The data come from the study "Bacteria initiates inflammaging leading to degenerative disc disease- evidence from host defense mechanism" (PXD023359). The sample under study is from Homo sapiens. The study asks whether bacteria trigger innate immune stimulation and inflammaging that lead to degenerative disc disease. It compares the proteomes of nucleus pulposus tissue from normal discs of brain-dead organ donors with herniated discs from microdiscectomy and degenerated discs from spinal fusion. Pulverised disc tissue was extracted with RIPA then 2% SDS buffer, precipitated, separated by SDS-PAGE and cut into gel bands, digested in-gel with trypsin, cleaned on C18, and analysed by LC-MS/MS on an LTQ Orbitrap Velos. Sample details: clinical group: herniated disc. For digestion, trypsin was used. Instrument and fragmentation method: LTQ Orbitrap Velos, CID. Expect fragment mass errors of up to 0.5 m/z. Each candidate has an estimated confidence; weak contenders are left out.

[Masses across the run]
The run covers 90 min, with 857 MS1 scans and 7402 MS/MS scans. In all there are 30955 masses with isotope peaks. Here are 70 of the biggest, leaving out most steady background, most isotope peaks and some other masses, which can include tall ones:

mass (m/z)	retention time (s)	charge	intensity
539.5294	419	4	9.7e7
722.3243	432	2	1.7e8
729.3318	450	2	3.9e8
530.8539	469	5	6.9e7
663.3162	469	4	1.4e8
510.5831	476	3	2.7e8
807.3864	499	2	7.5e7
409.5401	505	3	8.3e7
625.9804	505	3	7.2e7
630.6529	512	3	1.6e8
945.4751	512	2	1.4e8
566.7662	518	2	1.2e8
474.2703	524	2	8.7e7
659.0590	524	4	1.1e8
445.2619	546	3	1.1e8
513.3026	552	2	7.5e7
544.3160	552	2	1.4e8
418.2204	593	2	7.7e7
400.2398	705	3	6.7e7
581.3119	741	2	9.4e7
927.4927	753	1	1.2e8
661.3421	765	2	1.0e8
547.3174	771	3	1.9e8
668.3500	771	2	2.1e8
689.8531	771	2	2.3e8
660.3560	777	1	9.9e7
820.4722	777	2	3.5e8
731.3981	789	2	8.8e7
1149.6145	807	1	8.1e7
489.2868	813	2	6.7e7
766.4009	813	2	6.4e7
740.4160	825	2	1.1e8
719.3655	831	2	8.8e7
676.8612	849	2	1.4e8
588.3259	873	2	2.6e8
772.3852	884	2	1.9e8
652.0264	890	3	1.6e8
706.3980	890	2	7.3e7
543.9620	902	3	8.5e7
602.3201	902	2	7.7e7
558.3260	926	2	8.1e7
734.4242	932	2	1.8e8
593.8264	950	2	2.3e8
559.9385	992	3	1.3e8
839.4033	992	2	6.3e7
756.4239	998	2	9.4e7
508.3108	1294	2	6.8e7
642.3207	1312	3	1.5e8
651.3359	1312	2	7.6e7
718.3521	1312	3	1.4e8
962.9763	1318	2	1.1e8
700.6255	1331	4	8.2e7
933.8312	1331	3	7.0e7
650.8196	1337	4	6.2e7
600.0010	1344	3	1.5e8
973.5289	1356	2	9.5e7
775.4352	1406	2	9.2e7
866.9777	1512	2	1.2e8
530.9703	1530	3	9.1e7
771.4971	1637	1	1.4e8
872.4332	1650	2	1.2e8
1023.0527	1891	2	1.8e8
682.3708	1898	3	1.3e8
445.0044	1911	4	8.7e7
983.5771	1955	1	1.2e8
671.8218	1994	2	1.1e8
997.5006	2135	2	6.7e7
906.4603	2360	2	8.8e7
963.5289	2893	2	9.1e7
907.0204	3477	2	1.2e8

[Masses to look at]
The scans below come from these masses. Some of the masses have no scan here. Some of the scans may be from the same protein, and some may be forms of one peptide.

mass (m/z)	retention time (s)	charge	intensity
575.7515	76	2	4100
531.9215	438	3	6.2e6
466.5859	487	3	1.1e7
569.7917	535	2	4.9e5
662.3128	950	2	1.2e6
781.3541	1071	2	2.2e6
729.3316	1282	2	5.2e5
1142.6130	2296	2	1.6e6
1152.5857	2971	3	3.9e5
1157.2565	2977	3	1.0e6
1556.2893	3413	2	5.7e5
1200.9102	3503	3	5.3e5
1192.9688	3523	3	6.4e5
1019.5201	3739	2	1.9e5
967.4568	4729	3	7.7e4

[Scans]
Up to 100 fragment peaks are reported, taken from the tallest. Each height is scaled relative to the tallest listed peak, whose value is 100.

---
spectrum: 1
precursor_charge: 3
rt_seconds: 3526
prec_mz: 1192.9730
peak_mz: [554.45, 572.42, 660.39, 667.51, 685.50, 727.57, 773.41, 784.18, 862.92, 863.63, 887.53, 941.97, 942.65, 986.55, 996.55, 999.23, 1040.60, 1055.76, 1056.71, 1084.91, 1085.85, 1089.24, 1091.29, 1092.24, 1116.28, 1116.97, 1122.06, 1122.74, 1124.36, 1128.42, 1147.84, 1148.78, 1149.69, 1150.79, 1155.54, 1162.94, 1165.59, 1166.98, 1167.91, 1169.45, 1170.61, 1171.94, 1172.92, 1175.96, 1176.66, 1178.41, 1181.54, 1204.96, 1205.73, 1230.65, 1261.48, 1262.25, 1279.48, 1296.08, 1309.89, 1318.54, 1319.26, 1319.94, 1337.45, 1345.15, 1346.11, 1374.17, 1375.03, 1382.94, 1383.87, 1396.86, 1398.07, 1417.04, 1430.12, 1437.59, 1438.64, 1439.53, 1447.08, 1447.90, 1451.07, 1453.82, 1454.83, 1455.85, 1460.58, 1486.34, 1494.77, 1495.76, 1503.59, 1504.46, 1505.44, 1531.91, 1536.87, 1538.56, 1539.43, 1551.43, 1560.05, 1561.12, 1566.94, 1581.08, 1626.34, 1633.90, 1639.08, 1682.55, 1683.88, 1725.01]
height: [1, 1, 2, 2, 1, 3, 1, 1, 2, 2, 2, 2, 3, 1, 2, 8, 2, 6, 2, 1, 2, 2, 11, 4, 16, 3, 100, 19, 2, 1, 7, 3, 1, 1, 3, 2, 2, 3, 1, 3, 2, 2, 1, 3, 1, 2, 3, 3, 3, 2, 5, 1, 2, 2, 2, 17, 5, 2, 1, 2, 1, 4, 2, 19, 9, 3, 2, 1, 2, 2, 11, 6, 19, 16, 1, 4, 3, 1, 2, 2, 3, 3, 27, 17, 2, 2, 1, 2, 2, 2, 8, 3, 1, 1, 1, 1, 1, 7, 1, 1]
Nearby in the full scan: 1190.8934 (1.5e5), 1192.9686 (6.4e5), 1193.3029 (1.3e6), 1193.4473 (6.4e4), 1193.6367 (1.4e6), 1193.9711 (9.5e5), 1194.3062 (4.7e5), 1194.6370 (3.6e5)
Interpreted peaks:
y(8): 887.53
y(13): 1453.82
y(19)(2+): 999.23
y(20)(2+) +L: 1055.76
y(22)(2+) +LA: 1147.84
y(23)(2+) +N: 1204.96
y(24)(2+) +L: 1261.48
y(25)(2+) +N: 1318.54
y(26)(2+) +E: 1382.94
y(27)(2+) +Q: 1447.08
y(28)(2+) +I: 1503.59
y(29)(2+) +I: 1560.05
y(31)(3+) +PF: 1122.06
b(8): 942.65
y(21)(2+) or b(21)(2+): 1091.29
y(13) iso1: 1454.83
Peptide call: LTPFIIQENLNLALNSASAIGC(+71.04)HVVNIGAEDLR, probability 70%
Source protein: Plastin-3 (PLS3, P13797), if the peptide is right

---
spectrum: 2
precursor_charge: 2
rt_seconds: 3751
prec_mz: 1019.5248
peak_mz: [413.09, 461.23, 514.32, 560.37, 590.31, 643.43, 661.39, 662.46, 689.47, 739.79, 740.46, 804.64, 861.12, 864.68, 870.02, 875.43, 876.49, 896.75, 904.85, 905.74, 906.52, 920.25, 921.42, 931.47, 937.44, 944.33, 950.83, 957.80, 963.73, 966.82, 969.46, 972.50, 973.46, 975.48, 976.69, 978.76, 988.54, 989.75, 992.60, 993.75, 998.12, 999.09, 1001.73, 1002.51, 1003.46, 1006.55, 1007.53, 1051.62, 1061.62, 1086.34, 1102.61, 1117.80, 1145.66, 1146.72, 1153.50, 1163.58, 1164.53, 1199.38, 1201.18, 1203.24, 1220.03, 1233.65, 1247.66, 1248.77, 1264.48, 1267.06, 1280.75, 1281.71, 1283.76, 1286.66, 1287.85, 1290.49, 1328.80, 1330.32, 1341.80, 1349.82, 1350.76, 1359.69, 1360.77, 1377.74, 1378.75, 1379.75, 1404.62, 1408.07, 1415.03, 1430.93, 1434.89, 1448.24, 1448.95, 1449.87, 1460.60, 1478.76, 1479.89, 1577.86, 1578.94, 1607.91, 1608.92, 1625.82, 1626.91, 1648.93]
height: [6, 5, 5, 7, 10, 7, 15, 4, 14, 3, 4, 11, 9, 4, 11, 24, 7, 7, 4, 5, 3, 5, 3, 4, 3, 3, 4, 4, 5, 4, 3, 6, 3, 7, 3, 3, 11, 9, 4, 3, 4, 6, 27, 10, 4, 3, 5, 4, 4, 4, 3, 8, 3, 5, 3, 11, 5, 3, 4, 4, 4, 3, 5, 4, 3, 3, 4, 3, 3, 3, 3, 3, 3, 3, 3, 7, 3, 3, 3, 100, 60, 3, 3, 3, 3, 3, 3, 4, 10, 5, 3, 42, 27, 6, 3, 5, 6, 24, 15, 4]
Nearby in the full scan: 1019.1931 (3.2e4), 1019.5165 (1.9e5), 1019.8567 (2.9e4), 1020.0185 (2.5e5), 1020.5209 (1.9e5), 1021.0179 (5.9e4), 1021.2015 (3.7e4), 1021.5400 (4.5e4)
Interpreted peaks:
y(4): 461.23
y(5) +E: 590.31
y(6) +V: 689.47
y(7) +W: 875.43
y(8) +I: 988.54
y(10) +YE: 1280.75
y(11) +P: 1377.74
y(12) +T: 1478.76
y(13) +F: 1625.82
y(14)(2+) +L: 870.02
b(5): 560.37
b(6) +T: 661.39
b(10): 1163.58
b(11) +W: 1349.82
b(12) +V: 1448.95
b(13) +E: 1577.86
b(14) +A: 1648.93
y(11)-H2O: 1359.69
y(11)-NH3: 1360.77
y(13)-H2O: 1607.91
y(13)-H2O(2+): 804.64
y(14)-H2O(2+): 861.12
b(6)-H2O: 643.43
b(7)-H2O: 740.46
b(10)-H2O: 1145.66
b(6) iso1: 662.46
y(7) iso1: 876.49
b(10) iso1: 1164.53
y(10) iso1: 1281.71
b(11) iso1: 1350.76
y(11) iso1: 1378.75
b(12) iso1: 1449.87
y(12) iso1: 1479.89
b(13) iso1: 1578.94
y(13) iso1: 1626.91
Peptide call: DLALFTPYEIWVEATNR, probability 99%
Source protein: Cytokine receptor-like factor 1 (CRLF1, O75462)

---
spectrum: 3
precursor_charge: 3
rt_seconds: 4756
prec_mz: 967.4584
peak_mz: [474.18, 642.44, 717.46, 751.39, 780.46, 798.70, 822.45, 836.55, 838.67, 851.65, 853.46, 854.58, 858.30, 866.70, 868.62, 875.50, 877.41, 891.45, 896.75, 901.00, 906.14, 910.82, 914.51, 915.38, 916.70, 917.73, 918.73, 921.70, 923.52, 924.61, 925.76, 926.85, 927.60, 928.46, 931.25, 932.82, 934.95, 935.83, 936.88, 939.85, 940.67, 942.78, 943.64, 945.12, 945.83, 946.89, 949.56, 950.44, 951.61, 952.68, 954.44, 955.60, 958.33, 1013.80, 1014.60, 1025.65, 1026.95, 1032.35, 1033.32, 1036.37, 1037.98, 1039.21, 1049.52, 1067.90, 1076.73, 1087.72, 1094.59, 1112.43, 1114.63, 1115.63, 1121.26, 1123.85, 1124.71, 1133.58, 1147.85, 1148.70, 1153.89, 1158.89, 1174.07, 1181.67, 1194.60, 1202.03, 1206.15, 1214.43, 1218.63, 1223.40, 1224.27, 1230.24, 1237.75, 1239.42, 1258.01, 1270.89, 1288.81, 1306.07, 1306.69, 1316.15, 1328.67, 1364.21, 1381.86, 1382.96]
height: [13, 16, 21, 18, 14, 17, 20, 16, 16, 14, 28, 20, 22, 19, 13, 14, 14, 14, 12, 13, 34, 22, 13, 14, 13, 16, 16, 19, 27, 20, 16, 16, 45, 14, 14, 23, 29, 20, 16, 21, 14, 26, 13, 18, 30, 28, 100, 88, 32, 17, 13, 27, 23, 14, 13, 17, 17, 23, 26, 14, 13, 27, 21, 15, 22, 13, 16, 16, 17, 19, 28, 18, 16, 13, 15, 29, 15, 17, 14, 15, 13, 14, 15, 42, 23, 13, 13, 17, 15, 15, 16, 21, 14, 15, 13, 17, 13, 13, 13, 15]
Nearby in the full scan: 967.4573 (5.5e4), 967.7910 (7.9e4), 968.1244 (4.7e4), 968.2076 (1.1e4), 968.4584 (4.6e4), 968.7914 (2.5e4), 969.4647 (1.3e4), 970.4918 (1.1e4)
Interpreted peaks:
y(4): 474.18
y(6) +GW: 717.46
y(8) +SA: 875.50
y(9) +C(+71.04): 1049.52
y(16)(2+): 934.95
y(18)(2+) +LA: 1026.95
b(11): 1218.63
b(21)(2+): 1121.26
b(22)(2+) +W: 1214.43
b(24)(2+) +LA: 1306.07
Peptide call: LATTGQLYLAWQAGMDMC(+71.04)SAGWLADR, probability 40%
Source protein: Aggrecan core protein (ACAN, P16112), if the peptide is right

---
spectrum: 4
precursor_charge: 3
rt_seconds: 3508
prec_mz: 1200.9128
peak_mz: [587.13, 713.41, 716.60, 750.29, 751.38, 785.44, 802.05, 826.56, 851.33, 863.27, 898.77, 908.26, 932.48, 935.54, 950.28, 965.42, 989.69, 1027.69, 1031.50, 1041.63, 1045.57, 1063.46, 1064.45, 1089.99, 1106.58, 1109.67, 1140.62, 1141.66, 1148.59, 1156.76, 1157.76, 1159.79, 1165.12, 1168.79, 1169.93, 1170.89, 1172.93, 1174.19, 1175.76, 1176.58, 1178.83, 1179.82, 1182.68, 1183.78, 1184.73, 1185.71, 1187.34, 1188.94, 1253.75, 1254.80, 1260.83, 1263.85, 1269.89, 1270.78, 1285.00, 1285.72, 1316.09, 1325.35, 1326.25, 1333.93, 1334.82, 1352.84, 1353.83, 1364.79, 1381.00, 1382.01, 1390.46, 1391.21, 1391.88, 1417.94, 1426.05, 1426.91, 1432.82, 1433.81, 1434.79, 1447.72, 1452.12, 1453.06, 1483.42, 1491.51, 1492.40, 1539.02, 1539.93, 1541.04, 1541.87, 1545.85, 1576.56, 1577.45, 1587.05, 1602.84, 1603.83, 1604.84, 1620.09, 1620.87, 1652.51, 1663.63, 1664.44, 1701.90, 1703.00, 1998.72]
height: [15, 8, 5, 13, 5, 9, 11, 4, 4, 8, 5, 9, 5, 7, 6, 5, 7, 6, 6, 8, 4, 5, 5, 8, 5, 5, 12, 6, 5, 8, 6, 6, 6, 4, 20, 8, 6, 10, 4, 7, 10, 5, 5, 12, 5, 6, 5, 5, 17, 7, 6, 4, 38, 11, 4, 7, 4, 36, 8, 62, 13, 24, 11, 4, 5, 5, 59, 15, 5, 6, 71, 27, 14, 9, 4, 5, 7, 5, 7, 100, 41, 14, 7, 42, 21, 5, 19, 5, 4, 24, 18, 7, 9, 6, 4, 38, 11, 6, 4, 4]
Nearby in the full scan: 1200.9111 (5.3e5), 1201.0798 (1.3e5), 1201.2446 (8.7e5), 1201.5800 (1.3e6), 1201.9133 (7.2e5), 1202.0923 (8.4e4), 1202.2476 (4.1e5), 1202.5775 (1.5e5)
Interpreted peaks: no ion series assigned
Peptide call: none found

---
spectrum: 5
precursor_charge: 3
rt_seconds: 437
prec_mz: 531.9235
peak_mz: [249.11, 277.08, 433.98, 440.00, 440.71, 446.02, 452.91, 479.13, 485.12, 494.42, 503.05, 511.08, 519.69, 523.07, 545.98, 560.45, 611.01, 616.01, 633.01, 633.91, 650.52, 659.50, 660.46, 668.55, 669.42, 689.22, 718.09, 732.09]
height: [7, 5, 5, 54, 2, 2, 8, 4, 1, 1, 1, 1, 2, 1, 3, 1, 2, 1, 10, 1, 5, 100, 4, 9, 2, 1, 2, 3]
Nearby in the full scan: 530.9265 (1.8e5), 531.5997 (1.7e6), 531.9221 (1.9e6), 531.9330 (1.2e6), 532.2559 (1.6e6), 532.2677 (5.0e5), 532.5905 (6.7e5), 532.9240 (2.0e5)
Interpreted peaks:
y(11)(2+): 659.50
y(11)(3+): 440.00
b(2) +LY: 277.08
y(11)-H2O(2+): 650.52
a(2): 249.11
Peptide call: LYPTSC(+71.04)HTAC(+57.02)TLR, probability 35%
Source protein: Lactadherin (MFGE8, Q08431), if the peptide is right

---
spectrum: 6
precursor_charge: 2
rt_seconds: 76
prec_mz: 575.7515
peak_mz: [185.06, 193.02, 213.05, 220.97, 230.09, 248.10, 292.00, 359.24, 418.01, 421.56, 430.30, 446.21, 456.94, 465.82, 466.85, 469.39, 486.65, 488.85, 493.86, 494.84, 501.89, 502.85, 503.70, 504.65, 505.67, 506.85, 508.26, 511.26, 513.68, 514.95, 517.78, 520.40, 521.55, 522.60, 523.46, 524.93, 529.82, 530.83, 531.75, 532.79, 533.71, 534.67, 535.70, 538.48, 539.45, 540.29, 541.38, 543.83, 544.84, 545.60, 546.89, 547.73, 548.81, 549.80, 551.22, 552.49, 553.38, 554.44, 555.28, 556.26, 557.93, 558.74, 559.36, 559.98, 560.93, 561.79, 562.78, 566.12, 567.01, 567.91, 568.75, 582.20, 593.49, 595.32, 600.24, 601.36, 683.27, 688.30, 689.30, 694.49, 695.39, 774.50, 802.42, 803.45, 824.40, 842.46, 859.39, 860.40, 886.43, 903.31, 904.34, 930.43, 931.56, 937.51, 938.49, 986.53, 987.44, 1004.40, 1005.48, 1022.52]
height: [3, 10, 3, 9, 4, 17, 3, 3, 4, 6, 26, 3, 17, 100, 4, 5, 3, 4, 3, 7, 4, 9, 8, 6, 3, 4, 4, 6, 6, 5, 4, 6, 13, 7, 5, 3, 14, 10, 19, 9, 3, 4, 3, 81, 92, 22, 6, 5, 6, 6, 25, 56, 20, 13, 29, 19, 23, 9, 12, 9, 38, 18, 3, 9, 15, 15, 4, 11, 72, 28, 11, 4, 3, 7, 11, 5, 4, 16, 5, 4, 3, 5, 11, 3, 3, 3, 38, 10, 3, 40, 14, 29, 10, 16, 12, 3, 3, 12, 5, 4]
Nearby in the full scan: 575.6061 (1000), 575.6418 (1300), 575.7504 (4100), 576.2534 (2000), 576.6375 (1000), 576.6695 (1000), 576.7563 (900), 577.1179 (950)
Interpreted peaks:
y(2) +TK: 248.10
y(4) +C(+71.04)E: 551.22
y(5) +H: 688.30
y(6) +N: 802.42
y(7) +G: 859.39
y(7)(2+): 430.30
y(8) +A: 930.43
y(8)(2+): 465.82
y(9)(2+) +Y: 547.73
b(2) +GY: 220.97
b(6): 600.24
b(8) +C(+71.04)E: 903.31
b(9) +T: 1004.40
b(9)(2+): 502.85
y(2)-H2O: 230.09
y(3)-H2O: 359.24
b(5)-NH3: 446.21
b(6)-H2O: 582.20
b(9)-NH3: 987.44
a(2): 193.02
prec-H2O(2+): 567.01
b(6) iso1: 601.36
y(5) iso1: 689.30
y(6) iso1: 803.45
y(7) iso1: 860.40
b(8) iso1: 904.34
y(8) iso1: 931.56
b(9) iso1: 1005.48
Peptide call: GYAGNHC(+71.04)ETK, probability 90%
Source protein: Lactadherin (MFGE8, Q08431)

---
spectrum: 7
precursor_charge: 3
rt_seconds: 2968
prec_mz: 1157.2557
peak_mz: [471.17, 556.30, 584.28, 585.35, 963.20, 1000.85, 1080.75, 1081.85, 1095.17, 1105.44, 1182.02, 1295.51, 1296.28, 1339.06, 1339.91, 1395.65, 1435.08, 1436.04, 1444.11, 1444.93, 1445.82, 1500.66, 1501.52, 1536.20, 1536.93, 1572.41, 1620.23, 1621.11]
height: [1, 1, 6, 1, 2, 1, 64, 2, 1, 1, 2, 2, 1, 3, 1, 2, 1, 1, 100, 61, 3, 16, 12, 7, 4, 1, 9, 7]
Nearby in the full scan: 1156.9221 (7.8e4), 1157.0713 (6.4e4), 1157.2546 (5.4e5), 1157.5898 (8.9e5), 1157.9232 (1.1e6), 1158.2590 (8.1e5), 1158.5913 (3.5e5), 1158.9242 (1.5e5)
Interpreted peaks:
y(24)(2+): 1339.06
y(26)(2+) +PL: 1444.11
y(27)(2+) +L: 1500.66
y(28)(2+) +A: 1536.20
y(30)(2+) +PA: 1620.23
b(5): 471.17
b(6) +L: 584.28
b(6) iso1: 585.35
Peptide call: GC(+71.04)PAALPLSNLYETLGVVGSTTTQLYTDRTEK, probability 35%
Source protein: Transforming growth factor-beta-induced protein ig-h3 (TGFBI, Q15582), if the peptide is right

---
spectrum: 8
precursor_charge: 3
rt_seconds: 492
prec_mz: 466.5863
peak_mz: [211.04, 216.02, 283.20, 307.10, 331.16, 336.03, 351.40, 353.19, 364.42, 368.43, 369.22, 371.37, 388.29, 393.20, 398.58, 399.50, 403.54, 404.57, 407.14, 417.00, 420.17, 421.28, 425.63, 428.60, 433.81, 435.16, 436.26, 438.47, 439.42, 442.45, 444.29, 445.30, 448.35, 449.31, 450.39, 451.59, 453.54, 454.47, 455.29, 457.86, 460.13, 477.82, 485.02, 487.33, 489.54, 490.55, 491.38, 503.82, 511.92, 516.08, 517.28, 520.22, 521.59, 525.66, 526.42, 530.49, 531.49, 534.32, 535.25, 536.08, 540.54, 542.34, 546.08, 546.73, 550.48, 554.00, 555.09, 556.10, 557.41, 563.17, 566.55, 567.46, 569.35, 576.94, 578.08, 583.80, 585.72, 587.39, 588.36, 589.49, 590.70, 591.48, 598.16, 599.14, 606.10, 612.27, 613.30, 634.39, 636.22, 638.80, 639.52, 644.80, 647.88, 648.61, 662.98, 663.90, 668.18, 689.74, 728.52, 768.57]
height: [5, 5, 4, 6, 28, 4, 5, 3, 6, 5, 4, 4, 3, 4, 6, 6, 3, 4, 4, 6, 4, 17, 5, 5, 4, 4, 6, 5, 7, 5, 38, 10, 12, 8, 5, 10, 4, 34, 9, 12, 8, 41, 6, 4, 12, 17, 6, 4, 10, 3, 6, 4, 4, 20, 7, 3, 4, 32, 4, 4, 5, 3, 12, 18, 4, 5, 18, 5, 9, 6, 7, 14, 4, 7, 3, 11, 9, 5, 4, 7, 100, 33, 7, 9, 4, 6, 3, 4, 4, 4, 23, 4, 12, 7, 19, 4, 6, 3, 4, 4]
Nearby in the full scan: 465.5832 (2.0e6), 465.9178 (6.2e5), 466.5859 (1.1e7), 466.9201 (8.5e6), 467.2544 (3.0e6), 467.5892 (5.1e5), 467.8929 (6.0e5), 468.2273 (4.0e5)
Interpreted peaks:
y(3) +GVR: 331.16
y(4) +L: 444.29
y(5) +L: 557.41
y(7) +GN: 728.52
b(8)(2+): 421.28
b(9)(2+) +L: 477.82
b(10)(2+) +L: 534.32
y(4) iso1: 445.30
Peptide call: AR(+14.02)PNC(+57.02)GGNLLGVR, probability 60%
Source protein: Aggrecan core protein (ACAN, P16112), if the peptide is right

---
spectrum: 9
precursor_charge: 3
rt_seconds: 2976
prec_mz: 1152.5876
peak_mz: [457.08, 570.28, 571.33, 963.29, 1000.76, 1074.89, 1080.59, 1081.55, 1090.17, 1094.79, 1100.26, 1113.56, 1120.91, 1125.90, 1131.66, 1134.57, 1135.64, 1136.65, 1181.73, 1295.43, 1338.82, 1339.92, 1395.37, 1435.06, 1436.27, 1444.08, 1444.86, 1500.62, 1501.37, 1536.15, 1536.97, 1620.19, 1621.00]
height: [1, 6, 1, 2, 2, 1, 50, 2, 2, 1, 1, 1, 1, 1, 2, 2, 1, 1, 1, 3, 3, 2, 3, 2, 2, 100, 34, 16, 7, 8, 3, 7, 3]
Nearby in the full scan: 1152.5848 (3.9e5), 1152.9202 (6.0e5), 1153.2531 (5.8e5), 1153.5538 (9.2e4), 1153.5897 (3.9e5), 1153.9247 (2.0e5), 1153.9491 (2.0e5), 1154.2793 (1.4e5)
Interpreted peaks:
y(23)(2+): 1295.43
y(24)(2+) +S: 1338.82
y(25)(2+) +L: 1395.37
y(26)(2+) +P: 1444.08
y(27)(2+) +L: 1500.62
y(28)(2+) +A: 1536.15
y(30)(2+) +PA: 1620.19
y(30)(3+): 1080.59
b(6): 570.28
b(6) iso1: 571.33
Peptide call: GC(+57.02)PAALPLSNLYETLGVVGSTTTQLYTDRTEK, probability 90%
Source protein: Transforming growth factor-beta-induced protein ig-h3 (TGFBI, Q15582)

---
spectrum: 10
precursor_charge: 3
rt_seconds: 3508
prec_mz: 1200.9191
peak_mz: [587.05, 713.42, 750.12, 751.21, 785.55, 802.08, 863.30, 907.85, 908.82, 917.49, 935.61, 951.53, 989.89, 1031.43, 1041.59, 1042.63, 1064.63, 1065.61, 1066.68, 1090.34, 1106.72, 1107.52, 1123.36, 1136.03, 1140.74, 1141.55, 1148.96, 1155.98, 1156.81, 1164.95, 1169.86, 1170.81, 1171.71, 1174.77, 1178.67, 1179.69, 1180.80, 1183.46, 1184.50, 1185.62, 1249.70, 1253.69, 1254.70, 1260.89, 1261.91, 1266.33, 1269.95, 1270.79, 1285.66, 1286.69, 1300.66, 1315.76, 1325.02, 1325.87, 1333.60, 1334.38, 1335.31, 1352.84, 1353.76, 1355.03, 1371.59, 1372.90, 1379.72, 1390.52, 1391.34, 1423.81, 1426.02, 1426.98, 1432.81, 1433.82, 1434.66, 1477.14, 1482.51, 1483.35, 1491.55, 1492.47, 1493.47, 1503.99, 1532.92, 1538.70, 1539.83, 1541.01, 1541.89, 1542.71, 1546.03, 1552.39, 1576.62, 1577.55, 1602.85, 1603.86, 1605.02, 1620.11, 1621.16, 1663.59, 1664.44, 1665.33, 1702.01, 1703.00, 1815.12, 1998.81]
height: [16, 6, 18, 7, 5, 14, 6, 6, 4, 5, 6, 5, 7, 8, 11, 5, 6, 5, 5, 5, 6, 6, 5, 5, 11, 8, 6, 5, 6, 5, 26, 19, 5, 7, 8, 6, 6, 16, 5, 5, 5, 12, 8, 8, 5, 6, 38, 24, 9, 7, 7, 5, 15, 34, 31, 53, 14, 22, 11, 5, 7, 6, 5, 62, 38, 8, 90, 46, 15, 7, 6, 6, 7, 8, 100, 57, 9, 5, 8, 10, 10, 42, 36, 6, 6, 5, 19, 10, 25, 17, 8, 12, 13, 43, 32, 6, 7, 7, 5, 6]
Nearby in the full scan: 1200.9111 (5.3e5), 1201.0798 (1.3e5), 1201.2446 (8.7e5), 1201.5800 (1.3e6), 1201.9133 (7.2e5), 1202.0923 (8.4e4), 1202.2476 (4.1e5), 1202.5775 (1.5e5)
Interpreted peaks: no ion series assigned
Peptide call: none found

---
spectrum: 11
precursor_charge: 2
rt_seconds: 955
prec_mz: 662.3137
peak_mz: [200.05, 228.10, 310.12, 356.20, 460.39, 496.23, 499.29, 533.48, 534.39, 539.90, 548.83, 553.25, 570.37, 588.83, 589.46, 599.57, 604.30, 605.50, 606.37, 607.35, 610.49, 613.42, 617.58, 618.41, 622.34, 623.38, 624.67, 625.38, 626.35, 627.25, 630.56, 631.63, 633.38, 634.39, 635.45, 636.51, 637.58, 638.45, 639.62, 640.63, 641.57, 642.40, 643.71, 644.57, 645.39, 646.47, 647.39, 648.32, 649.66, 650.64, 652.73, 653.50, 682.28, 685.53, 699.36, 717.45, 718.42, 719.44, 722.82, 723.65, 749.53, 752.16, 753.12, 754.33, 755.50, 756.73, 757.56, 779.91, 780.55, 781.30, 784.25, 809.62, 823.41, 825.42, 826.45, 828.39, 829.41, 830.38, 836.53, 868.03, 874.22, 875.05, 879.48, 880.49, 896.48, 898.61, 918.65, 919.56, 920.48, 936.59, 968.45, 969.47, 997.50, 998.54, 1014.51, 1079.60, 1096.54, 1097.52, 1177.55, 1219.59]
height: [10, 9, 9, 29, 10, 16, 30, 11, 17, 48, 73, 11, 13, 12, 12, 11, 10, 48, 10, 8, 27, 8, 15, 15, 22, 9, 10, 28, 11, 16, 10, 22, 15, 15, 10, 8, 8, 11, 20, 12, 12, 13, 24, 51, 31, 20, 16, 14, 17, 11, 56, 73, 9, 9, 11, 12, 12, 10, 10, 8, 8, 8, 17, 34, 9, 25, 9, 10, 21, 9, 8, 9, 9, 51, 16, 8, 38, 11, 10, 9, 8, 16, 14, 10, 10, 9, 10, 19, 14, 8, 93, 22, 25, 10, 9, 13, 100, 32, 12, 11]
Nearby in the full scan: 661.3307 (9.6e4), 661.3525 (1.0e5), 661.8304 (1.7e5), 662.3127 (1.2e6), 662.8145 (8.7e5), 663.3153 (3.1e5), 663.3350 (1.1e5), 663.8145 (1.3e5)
Interpreted peaks:
y(2) +YK: 310.12
y(3) +W: 496.23
y(4) +E: 625.38
y(5) +E: 754.33
y(6) +A: 825.42
y(7) +E(+14.02): 968.45
y(8) +Q: 1096.54
y(8)(2+): 548.83
y(9)(2+) +L: 605.50
b(2) +NL: 228.10
b(3) +Q: 356.20
b(4) +E(+14.02): 499.29
b(5) +A: 570.37
b(6) +E: 699.36
b(7) +E: 828.39
b(8) +W: 1014.51
b(9) +Y: 1177.55
y(8)-H2O(2+): 539.90
b(5)-NH3: 553.25
b(8)-NH3: 997.50
prec-H2O(2+): 653.50
y(4) iso1: 626.35
y(5) iso1: 755.50
y(6) iso1: 826.45
y(7) iso1: 969.47
b(8)-NH3 iso1: 998.54
y(8) iso1: 1097.52
Peptide call: NLQE(+14.02)AEEWYK, probability 90%
Source protein: Vimentin (VIM, P08670) (or a close relative)

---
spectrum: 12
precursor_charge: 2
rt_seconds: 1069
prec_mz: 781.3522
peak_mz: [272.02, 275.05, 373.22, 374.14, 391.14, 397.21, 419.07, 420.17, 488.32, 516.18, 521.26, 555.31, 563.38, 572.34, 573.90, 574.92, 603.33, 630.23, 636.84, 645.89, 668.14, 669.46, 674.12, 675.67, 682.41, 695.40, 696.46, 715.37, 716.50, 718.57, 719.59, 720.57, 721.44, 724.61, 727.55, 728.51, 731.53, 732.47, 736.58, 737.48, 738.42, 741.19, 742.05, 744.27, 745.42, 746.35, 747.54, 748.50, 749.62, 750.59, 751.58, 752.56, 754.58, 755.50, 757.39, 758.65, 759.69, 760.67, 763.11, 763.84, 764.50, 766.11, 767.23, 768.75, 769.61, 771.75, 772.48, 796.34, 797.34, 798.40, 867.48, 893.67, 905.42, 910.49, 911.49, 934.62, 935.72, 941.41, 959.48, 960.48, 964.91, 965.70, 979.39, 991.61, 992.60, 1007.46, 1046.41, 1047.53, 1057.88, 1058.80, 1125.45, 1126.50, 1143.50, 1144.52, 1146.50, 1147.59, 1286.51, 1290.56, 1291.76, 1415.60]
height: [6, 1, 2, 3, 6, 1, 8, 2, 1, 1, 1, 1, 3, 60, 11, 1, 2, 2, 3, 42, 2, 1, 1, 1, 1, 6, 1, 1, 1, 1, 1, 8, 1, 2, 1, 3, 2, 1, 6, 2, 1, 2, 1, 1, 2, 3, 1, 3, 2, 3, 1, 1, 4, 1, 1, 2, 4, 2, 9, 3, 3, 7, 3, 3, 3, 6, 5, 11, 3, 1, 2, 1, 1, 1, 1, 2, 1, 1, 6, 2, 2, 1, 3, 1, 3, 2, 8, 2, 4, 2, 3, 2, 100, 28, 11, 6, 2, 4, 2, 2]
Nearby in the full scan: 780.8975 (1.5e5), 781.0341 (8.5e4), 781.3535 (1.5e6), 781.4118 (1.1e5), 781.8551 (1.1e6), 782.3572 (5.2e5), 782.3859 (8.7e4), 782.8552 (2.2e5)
Interpreted peaks:
y(6): 796.34
y(7) +Y: 959.48
y(8) +S: 1046.41
y(9) +P: 1143.50
y(9)(2+): 572.34
y(10) +F: 1290.56
y(10)(2+): 645.89
b(3) +GDV: 272.02
b(4) +F: 419.07
b(8): 867.48
y(9)-H2O: 1125.45
b(7)-H2O: 748.50
a(4): 391.14
prec-H2O(2+): 772.48
b(4) iso1: 420.17
y(6) iso1: 797.34
y(7) iso1: 960.48
y(8) iso1: 1047.53
y(9) iso1: 1144.52
y(10) iso1: 1291.76
Peptide call: GDVFPSYTC(+57.02)TC(+71.04)LK, probability 70%
Source protein: Lactadherin (MFGE8, Q08431), if the peptide is right

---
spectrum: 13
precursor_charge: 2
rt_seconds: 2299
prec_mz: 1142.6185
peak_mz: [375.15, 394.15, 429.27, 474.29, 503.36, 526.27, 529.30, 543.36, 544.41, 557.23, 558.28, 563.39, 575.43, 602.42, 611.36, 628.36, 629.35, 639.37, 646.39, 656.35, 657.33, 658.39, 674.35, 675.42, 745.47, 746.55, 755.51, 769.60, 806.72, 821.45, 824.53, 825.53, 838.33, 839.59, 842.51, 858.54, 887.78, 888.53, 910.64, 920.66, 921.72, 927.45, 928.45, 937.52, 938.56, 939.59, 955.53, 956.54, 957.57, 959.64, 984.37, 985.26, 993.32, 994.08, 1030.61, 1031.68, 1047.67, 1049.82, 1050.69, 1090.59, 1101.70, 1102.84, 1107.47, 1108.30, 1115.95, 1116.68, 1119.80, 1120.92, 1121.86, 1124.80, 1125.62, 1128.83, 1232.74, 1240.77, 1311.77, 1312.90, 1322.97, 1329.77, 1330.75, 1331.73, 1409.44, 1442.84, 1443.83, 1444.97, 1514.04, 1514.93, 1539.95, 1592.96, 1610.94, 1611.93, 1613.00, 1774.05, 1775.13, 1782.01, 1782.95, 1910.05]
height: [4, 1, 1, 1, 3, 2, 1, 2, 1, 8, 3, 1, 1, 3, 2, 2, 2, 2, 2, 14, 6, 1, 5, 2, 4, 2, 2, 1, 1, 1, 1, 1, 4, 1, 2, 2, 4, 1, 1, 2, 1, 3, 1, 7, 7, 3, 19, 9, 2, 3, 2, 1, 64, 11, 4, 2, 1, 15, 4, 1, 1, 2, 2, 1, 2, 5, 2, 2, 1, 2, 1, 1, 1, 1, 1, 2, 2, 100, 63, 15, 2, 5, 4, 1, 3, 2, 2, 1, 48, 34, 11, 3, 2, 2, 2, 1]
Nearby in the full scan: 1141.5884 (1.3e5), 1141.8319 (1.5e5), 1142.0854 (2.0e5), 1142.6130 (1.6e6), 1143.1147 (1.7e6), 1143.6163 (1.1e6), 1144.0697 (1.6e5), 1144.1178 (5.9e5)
Interpreted peaks:
y(3) +SLR: 375.15
y(4) +Q: 503.36
y(5) +V: 602.42
y(6) +E(+14.02): 745.47
y(7) +L: 858.54
y(8) +T: 959.64
y(9) +A: 1030.61
y(12) +PSD: 1329.77
y(13) +I: 1442.84
y(15) +PA: 1610.94
y(16) +Y: 1774.05
y(18)(2+) +PN: 993.32
y(19)(2+) +L: 1049.82
b(6): 674.35
b(9) +PAI: 955.53
b(15): 1539.95
b(17) +E(+14.02)V: 1782.01
b(18) +Q: 1910.05
b(6)-H2O: 656.35
b(9)-H2O: 937.52
b(9)-NH3: 938.56
a(9): 927.45
b(6) iso1: 675.42
y(6) iso1: 746.55
b(9)-NH3 iso1: 939.59
b(9) iso1: 956.54
y(9) iso1: 1031.68
y(12) iso1: 1330.75
y(13) iso1: 1443.83
y(15) iso1: 1611.93
y(16) iso1: 1775.13
b(17) iso1: 1782.95
Peptide call: VSLPNYPAIPSDATLE(+14.02)VQSLR, probability 90%
Source protein: Aggrecan core protein (ACAN, P16112)

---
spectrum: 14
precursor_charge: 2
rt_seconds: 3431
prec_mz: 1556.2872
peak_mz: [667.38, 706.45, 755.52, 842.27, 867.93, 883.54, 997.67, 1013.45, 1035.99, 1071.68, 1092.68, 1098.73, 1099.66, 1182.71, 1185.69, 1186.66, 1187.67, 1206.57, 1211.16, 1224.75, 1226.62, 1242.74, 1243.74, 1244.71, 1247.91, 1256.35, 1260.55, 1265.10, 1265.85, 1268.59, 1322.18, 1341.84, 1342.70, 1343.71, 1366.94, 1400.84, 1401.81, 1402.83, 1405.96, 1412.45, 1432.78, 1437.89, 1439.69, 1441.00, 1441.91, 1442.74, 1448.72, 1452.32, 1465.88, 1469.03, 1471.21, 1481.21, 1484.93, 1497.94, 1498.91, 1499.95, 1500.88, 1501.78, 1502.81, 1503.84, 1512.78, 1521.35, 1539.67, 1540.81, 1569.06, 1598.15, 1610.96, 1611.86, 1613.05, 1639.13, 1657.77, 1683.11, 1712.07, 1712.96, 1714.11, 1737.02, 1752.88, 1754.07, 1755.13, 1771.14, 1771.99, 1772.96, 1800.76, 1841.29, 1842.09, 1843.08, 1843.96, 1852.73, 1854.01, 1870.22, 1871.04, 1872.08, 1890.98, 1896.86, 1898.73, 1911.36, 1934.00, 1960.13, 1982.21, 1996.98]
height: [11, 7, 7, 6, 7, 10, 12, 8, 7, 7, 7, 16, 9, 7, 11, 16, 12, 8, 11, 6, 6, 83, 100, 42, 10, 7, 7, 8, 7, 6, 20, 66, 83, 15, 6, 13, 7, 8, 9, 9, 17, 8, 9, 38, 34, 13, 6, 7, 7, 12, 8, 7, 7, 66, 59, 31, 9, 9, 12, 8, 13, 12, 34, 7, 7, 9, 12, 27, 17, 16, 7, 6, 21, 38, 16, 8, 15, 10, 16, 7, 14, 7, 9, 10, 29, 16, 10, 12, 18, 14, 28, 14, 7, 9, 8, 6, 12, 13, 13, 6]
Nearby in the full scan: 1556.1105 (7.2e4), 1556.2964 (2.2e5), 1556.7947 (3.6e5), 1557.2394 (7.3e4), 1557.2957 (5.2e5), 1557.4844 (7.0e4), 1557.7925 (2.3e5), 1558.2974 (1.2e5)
Interpreted peaks:
y(5): 667.38
y(8) +TTQ: 997.67
y(9) +T: 1098.73
y(10) +S: 1185.69
y(11) +G: 1242.74
y(12) +V: 1341.84
y(14) +GV: 1497.94
y(15) +L: 1610.96
y(16) +T: 1712.07
y(23)(2+): 1265.10
b(13): 1400.84
b(14) +T: 1501.78
b(17) +LGV: 1771.14
b(18) +V: 1870.22
y(11)-H2O: 1224.75
b(14)-NH3: 1484.93
a(12): 1243.74
a(18): 1842.09
y(13) or y(27)(2+): 1441.00
y(9) iso1: 1099.66
b(13) iso1: 1401.81
y(14) iso1: 1498.91
Peptide call: GC(+71.04)PAALPLSNLYETLGVVGSTTTQLYTDR, probability 30%
Source protein: Transforming growth factor-beta-induced protein ig-h3 (TGFBI, Q15582), if the peptide is right

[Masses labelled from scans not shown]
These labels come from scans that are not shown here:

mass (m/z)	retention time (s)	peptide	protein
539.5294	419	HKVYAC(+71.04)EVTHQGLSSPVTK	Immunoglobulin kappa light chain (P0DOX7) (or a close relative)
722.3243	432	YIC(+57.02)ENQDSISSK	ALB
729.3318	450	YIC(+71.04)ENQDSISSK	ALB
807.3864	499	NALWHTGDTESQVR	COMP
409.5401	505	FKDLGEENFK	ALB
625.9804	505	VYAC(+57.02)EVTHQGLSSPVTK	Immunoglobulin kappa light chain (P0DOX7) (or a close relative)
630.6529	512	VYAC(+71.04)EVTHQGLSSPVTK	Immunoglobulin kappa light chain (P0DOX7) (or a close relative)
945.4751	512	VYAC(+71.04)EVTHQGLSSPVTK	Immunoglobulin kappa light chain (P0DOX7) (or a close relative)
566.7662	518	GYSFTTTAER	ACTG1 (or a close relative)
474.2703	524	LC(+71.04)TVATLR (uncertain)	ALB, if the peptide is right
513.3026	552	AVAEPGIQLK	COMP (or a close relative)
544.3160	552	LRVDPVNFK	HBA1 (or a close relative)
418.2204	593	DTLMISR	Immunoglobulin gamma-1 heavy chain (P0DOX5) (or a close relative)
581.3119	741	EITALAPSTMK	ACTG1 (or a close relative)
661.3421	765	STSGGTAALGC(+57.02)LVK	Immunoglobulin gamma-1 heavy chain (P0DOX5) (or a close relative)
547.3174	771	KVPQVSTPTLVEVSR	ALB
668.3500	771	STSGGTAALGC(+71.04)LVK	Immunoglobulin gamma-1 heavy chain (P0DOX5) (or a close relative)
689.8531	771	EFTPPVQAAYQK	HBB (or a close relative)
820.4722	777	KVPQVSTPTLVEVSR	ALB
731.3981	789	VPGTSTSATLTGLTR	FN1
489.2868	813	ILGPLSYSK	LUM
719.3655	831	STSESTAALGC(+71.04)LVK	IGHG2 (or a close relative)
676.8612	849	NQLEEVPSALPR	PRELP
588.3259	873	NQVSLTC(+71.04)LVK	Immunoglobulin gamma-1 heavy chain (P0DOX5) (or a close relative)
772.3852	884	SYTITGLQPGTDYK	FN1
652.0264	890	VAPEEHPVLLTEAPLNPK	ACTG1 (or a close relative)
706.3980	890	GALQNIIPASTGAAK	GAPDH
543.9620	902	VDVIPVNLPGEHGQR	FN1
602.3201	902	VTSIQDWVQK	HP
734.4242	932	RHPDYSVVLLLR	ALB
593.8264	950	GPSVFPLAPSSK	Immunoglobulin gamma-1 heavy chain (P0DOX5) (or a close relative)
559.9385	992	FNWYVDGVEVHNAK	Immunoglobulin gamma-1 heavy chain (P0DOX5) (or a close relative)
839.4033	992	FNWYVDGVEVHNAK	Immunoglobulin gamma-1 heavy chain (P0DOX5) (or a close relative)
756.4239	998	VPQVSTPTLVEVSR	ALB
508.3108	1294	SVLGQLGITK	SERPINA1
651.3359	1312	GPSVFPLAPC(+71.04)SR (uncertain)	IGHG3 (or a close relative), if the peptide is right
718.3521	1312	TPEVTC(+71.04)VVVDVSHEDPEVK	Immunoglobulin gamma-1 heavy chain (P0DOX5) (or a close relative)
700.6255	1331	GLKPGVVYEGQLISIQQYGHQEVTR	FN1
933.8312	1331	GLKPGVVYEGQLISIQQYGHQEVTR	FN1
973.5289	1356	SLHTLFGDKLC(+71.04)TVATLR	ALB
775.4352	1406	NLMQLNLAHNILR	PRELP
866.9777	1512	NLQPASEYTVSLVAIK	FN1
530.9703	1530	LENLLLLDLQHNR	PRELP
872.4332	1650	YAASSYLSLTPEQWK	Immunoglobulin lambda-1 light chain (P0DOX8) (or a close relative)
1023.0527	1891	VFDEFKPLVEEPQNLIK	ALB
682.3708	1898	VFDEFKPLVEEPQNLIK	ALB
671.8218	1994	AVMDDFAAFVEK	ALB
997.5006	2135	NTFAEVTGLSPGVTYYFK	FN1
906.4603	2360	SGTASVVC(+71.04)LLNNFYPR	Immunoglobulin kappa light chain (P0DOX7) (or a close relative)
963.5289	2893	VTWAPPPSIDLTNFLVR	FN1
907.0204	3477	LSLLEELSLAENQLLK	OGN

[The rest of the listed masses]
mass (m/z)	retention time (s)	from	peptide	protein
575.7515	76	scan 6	GYAGNHC(+71.04)ETK	MFGE8
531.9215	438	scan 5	LYPTSC(+71.04)HTAC(+57.02)TLR (only a guess)	MFGE8, if the peptide is right
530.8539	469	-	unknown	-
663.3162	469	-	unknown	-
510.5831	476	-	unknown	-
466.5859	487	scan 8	AR(+14.02)PNC(+57.02)GGNLLGVR (uncertain)	ACAN, if the peptide is right
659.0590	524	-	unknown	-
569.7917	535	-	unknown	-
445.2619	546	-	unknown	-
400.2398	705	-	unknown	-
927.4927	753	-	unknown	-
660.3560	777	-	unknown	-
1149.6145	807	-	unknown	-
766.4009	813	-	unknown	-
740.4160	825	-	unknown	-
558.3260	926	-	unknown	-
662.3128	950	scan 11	NLQE(+14.02)AEEWYK	VIM (or a close relative)
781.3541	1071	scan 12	GDVFPSYTC(+57.02)TC(+71.04)LK (uncertain)	MFGE8, if the peptide is right
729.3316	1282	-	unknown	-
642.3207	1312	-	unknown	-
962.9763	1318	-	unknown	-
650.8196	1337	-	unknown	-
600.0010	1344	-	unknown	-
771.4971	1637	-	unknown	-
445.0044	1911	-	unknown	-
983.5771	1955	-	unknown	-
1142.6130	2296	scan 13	VSLPNYPAIPSDATLE(+14.02)VQSLR	ACAN
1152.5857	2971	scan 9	GC(+57.02)PAALPLSNLYETLGVVGSTTTQLYTDRTEK	TGFBI
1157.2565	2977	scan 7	GC(+71.04)PAALPLSNLYETLGVVGSTTTQLYTDRTEK (only a guess)	TGFBI, if the peptide is right
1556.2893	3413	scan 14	GC(+71.04)PAALPLSNLYETLGVVGSTTTQLYTDR (only a guess)	TGFBI, if the peptide is right
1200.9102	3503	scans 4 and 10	unknown	-
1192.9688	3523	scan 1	LTPFIIQENLNLALNSASAIGC(+71.04)HVVNIGAEDLR (uncertain)	PLS3, if the peptide is right
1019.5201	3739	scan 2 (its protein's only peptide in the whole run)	DLALFTPYEIWVEATNR	CRLF1 (rests on one peptide)
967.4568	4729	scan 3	LATTGQLYLAWQAGMDMC(+71.04)SAGWLADR (only a guess)	ACAN, if the peptide is right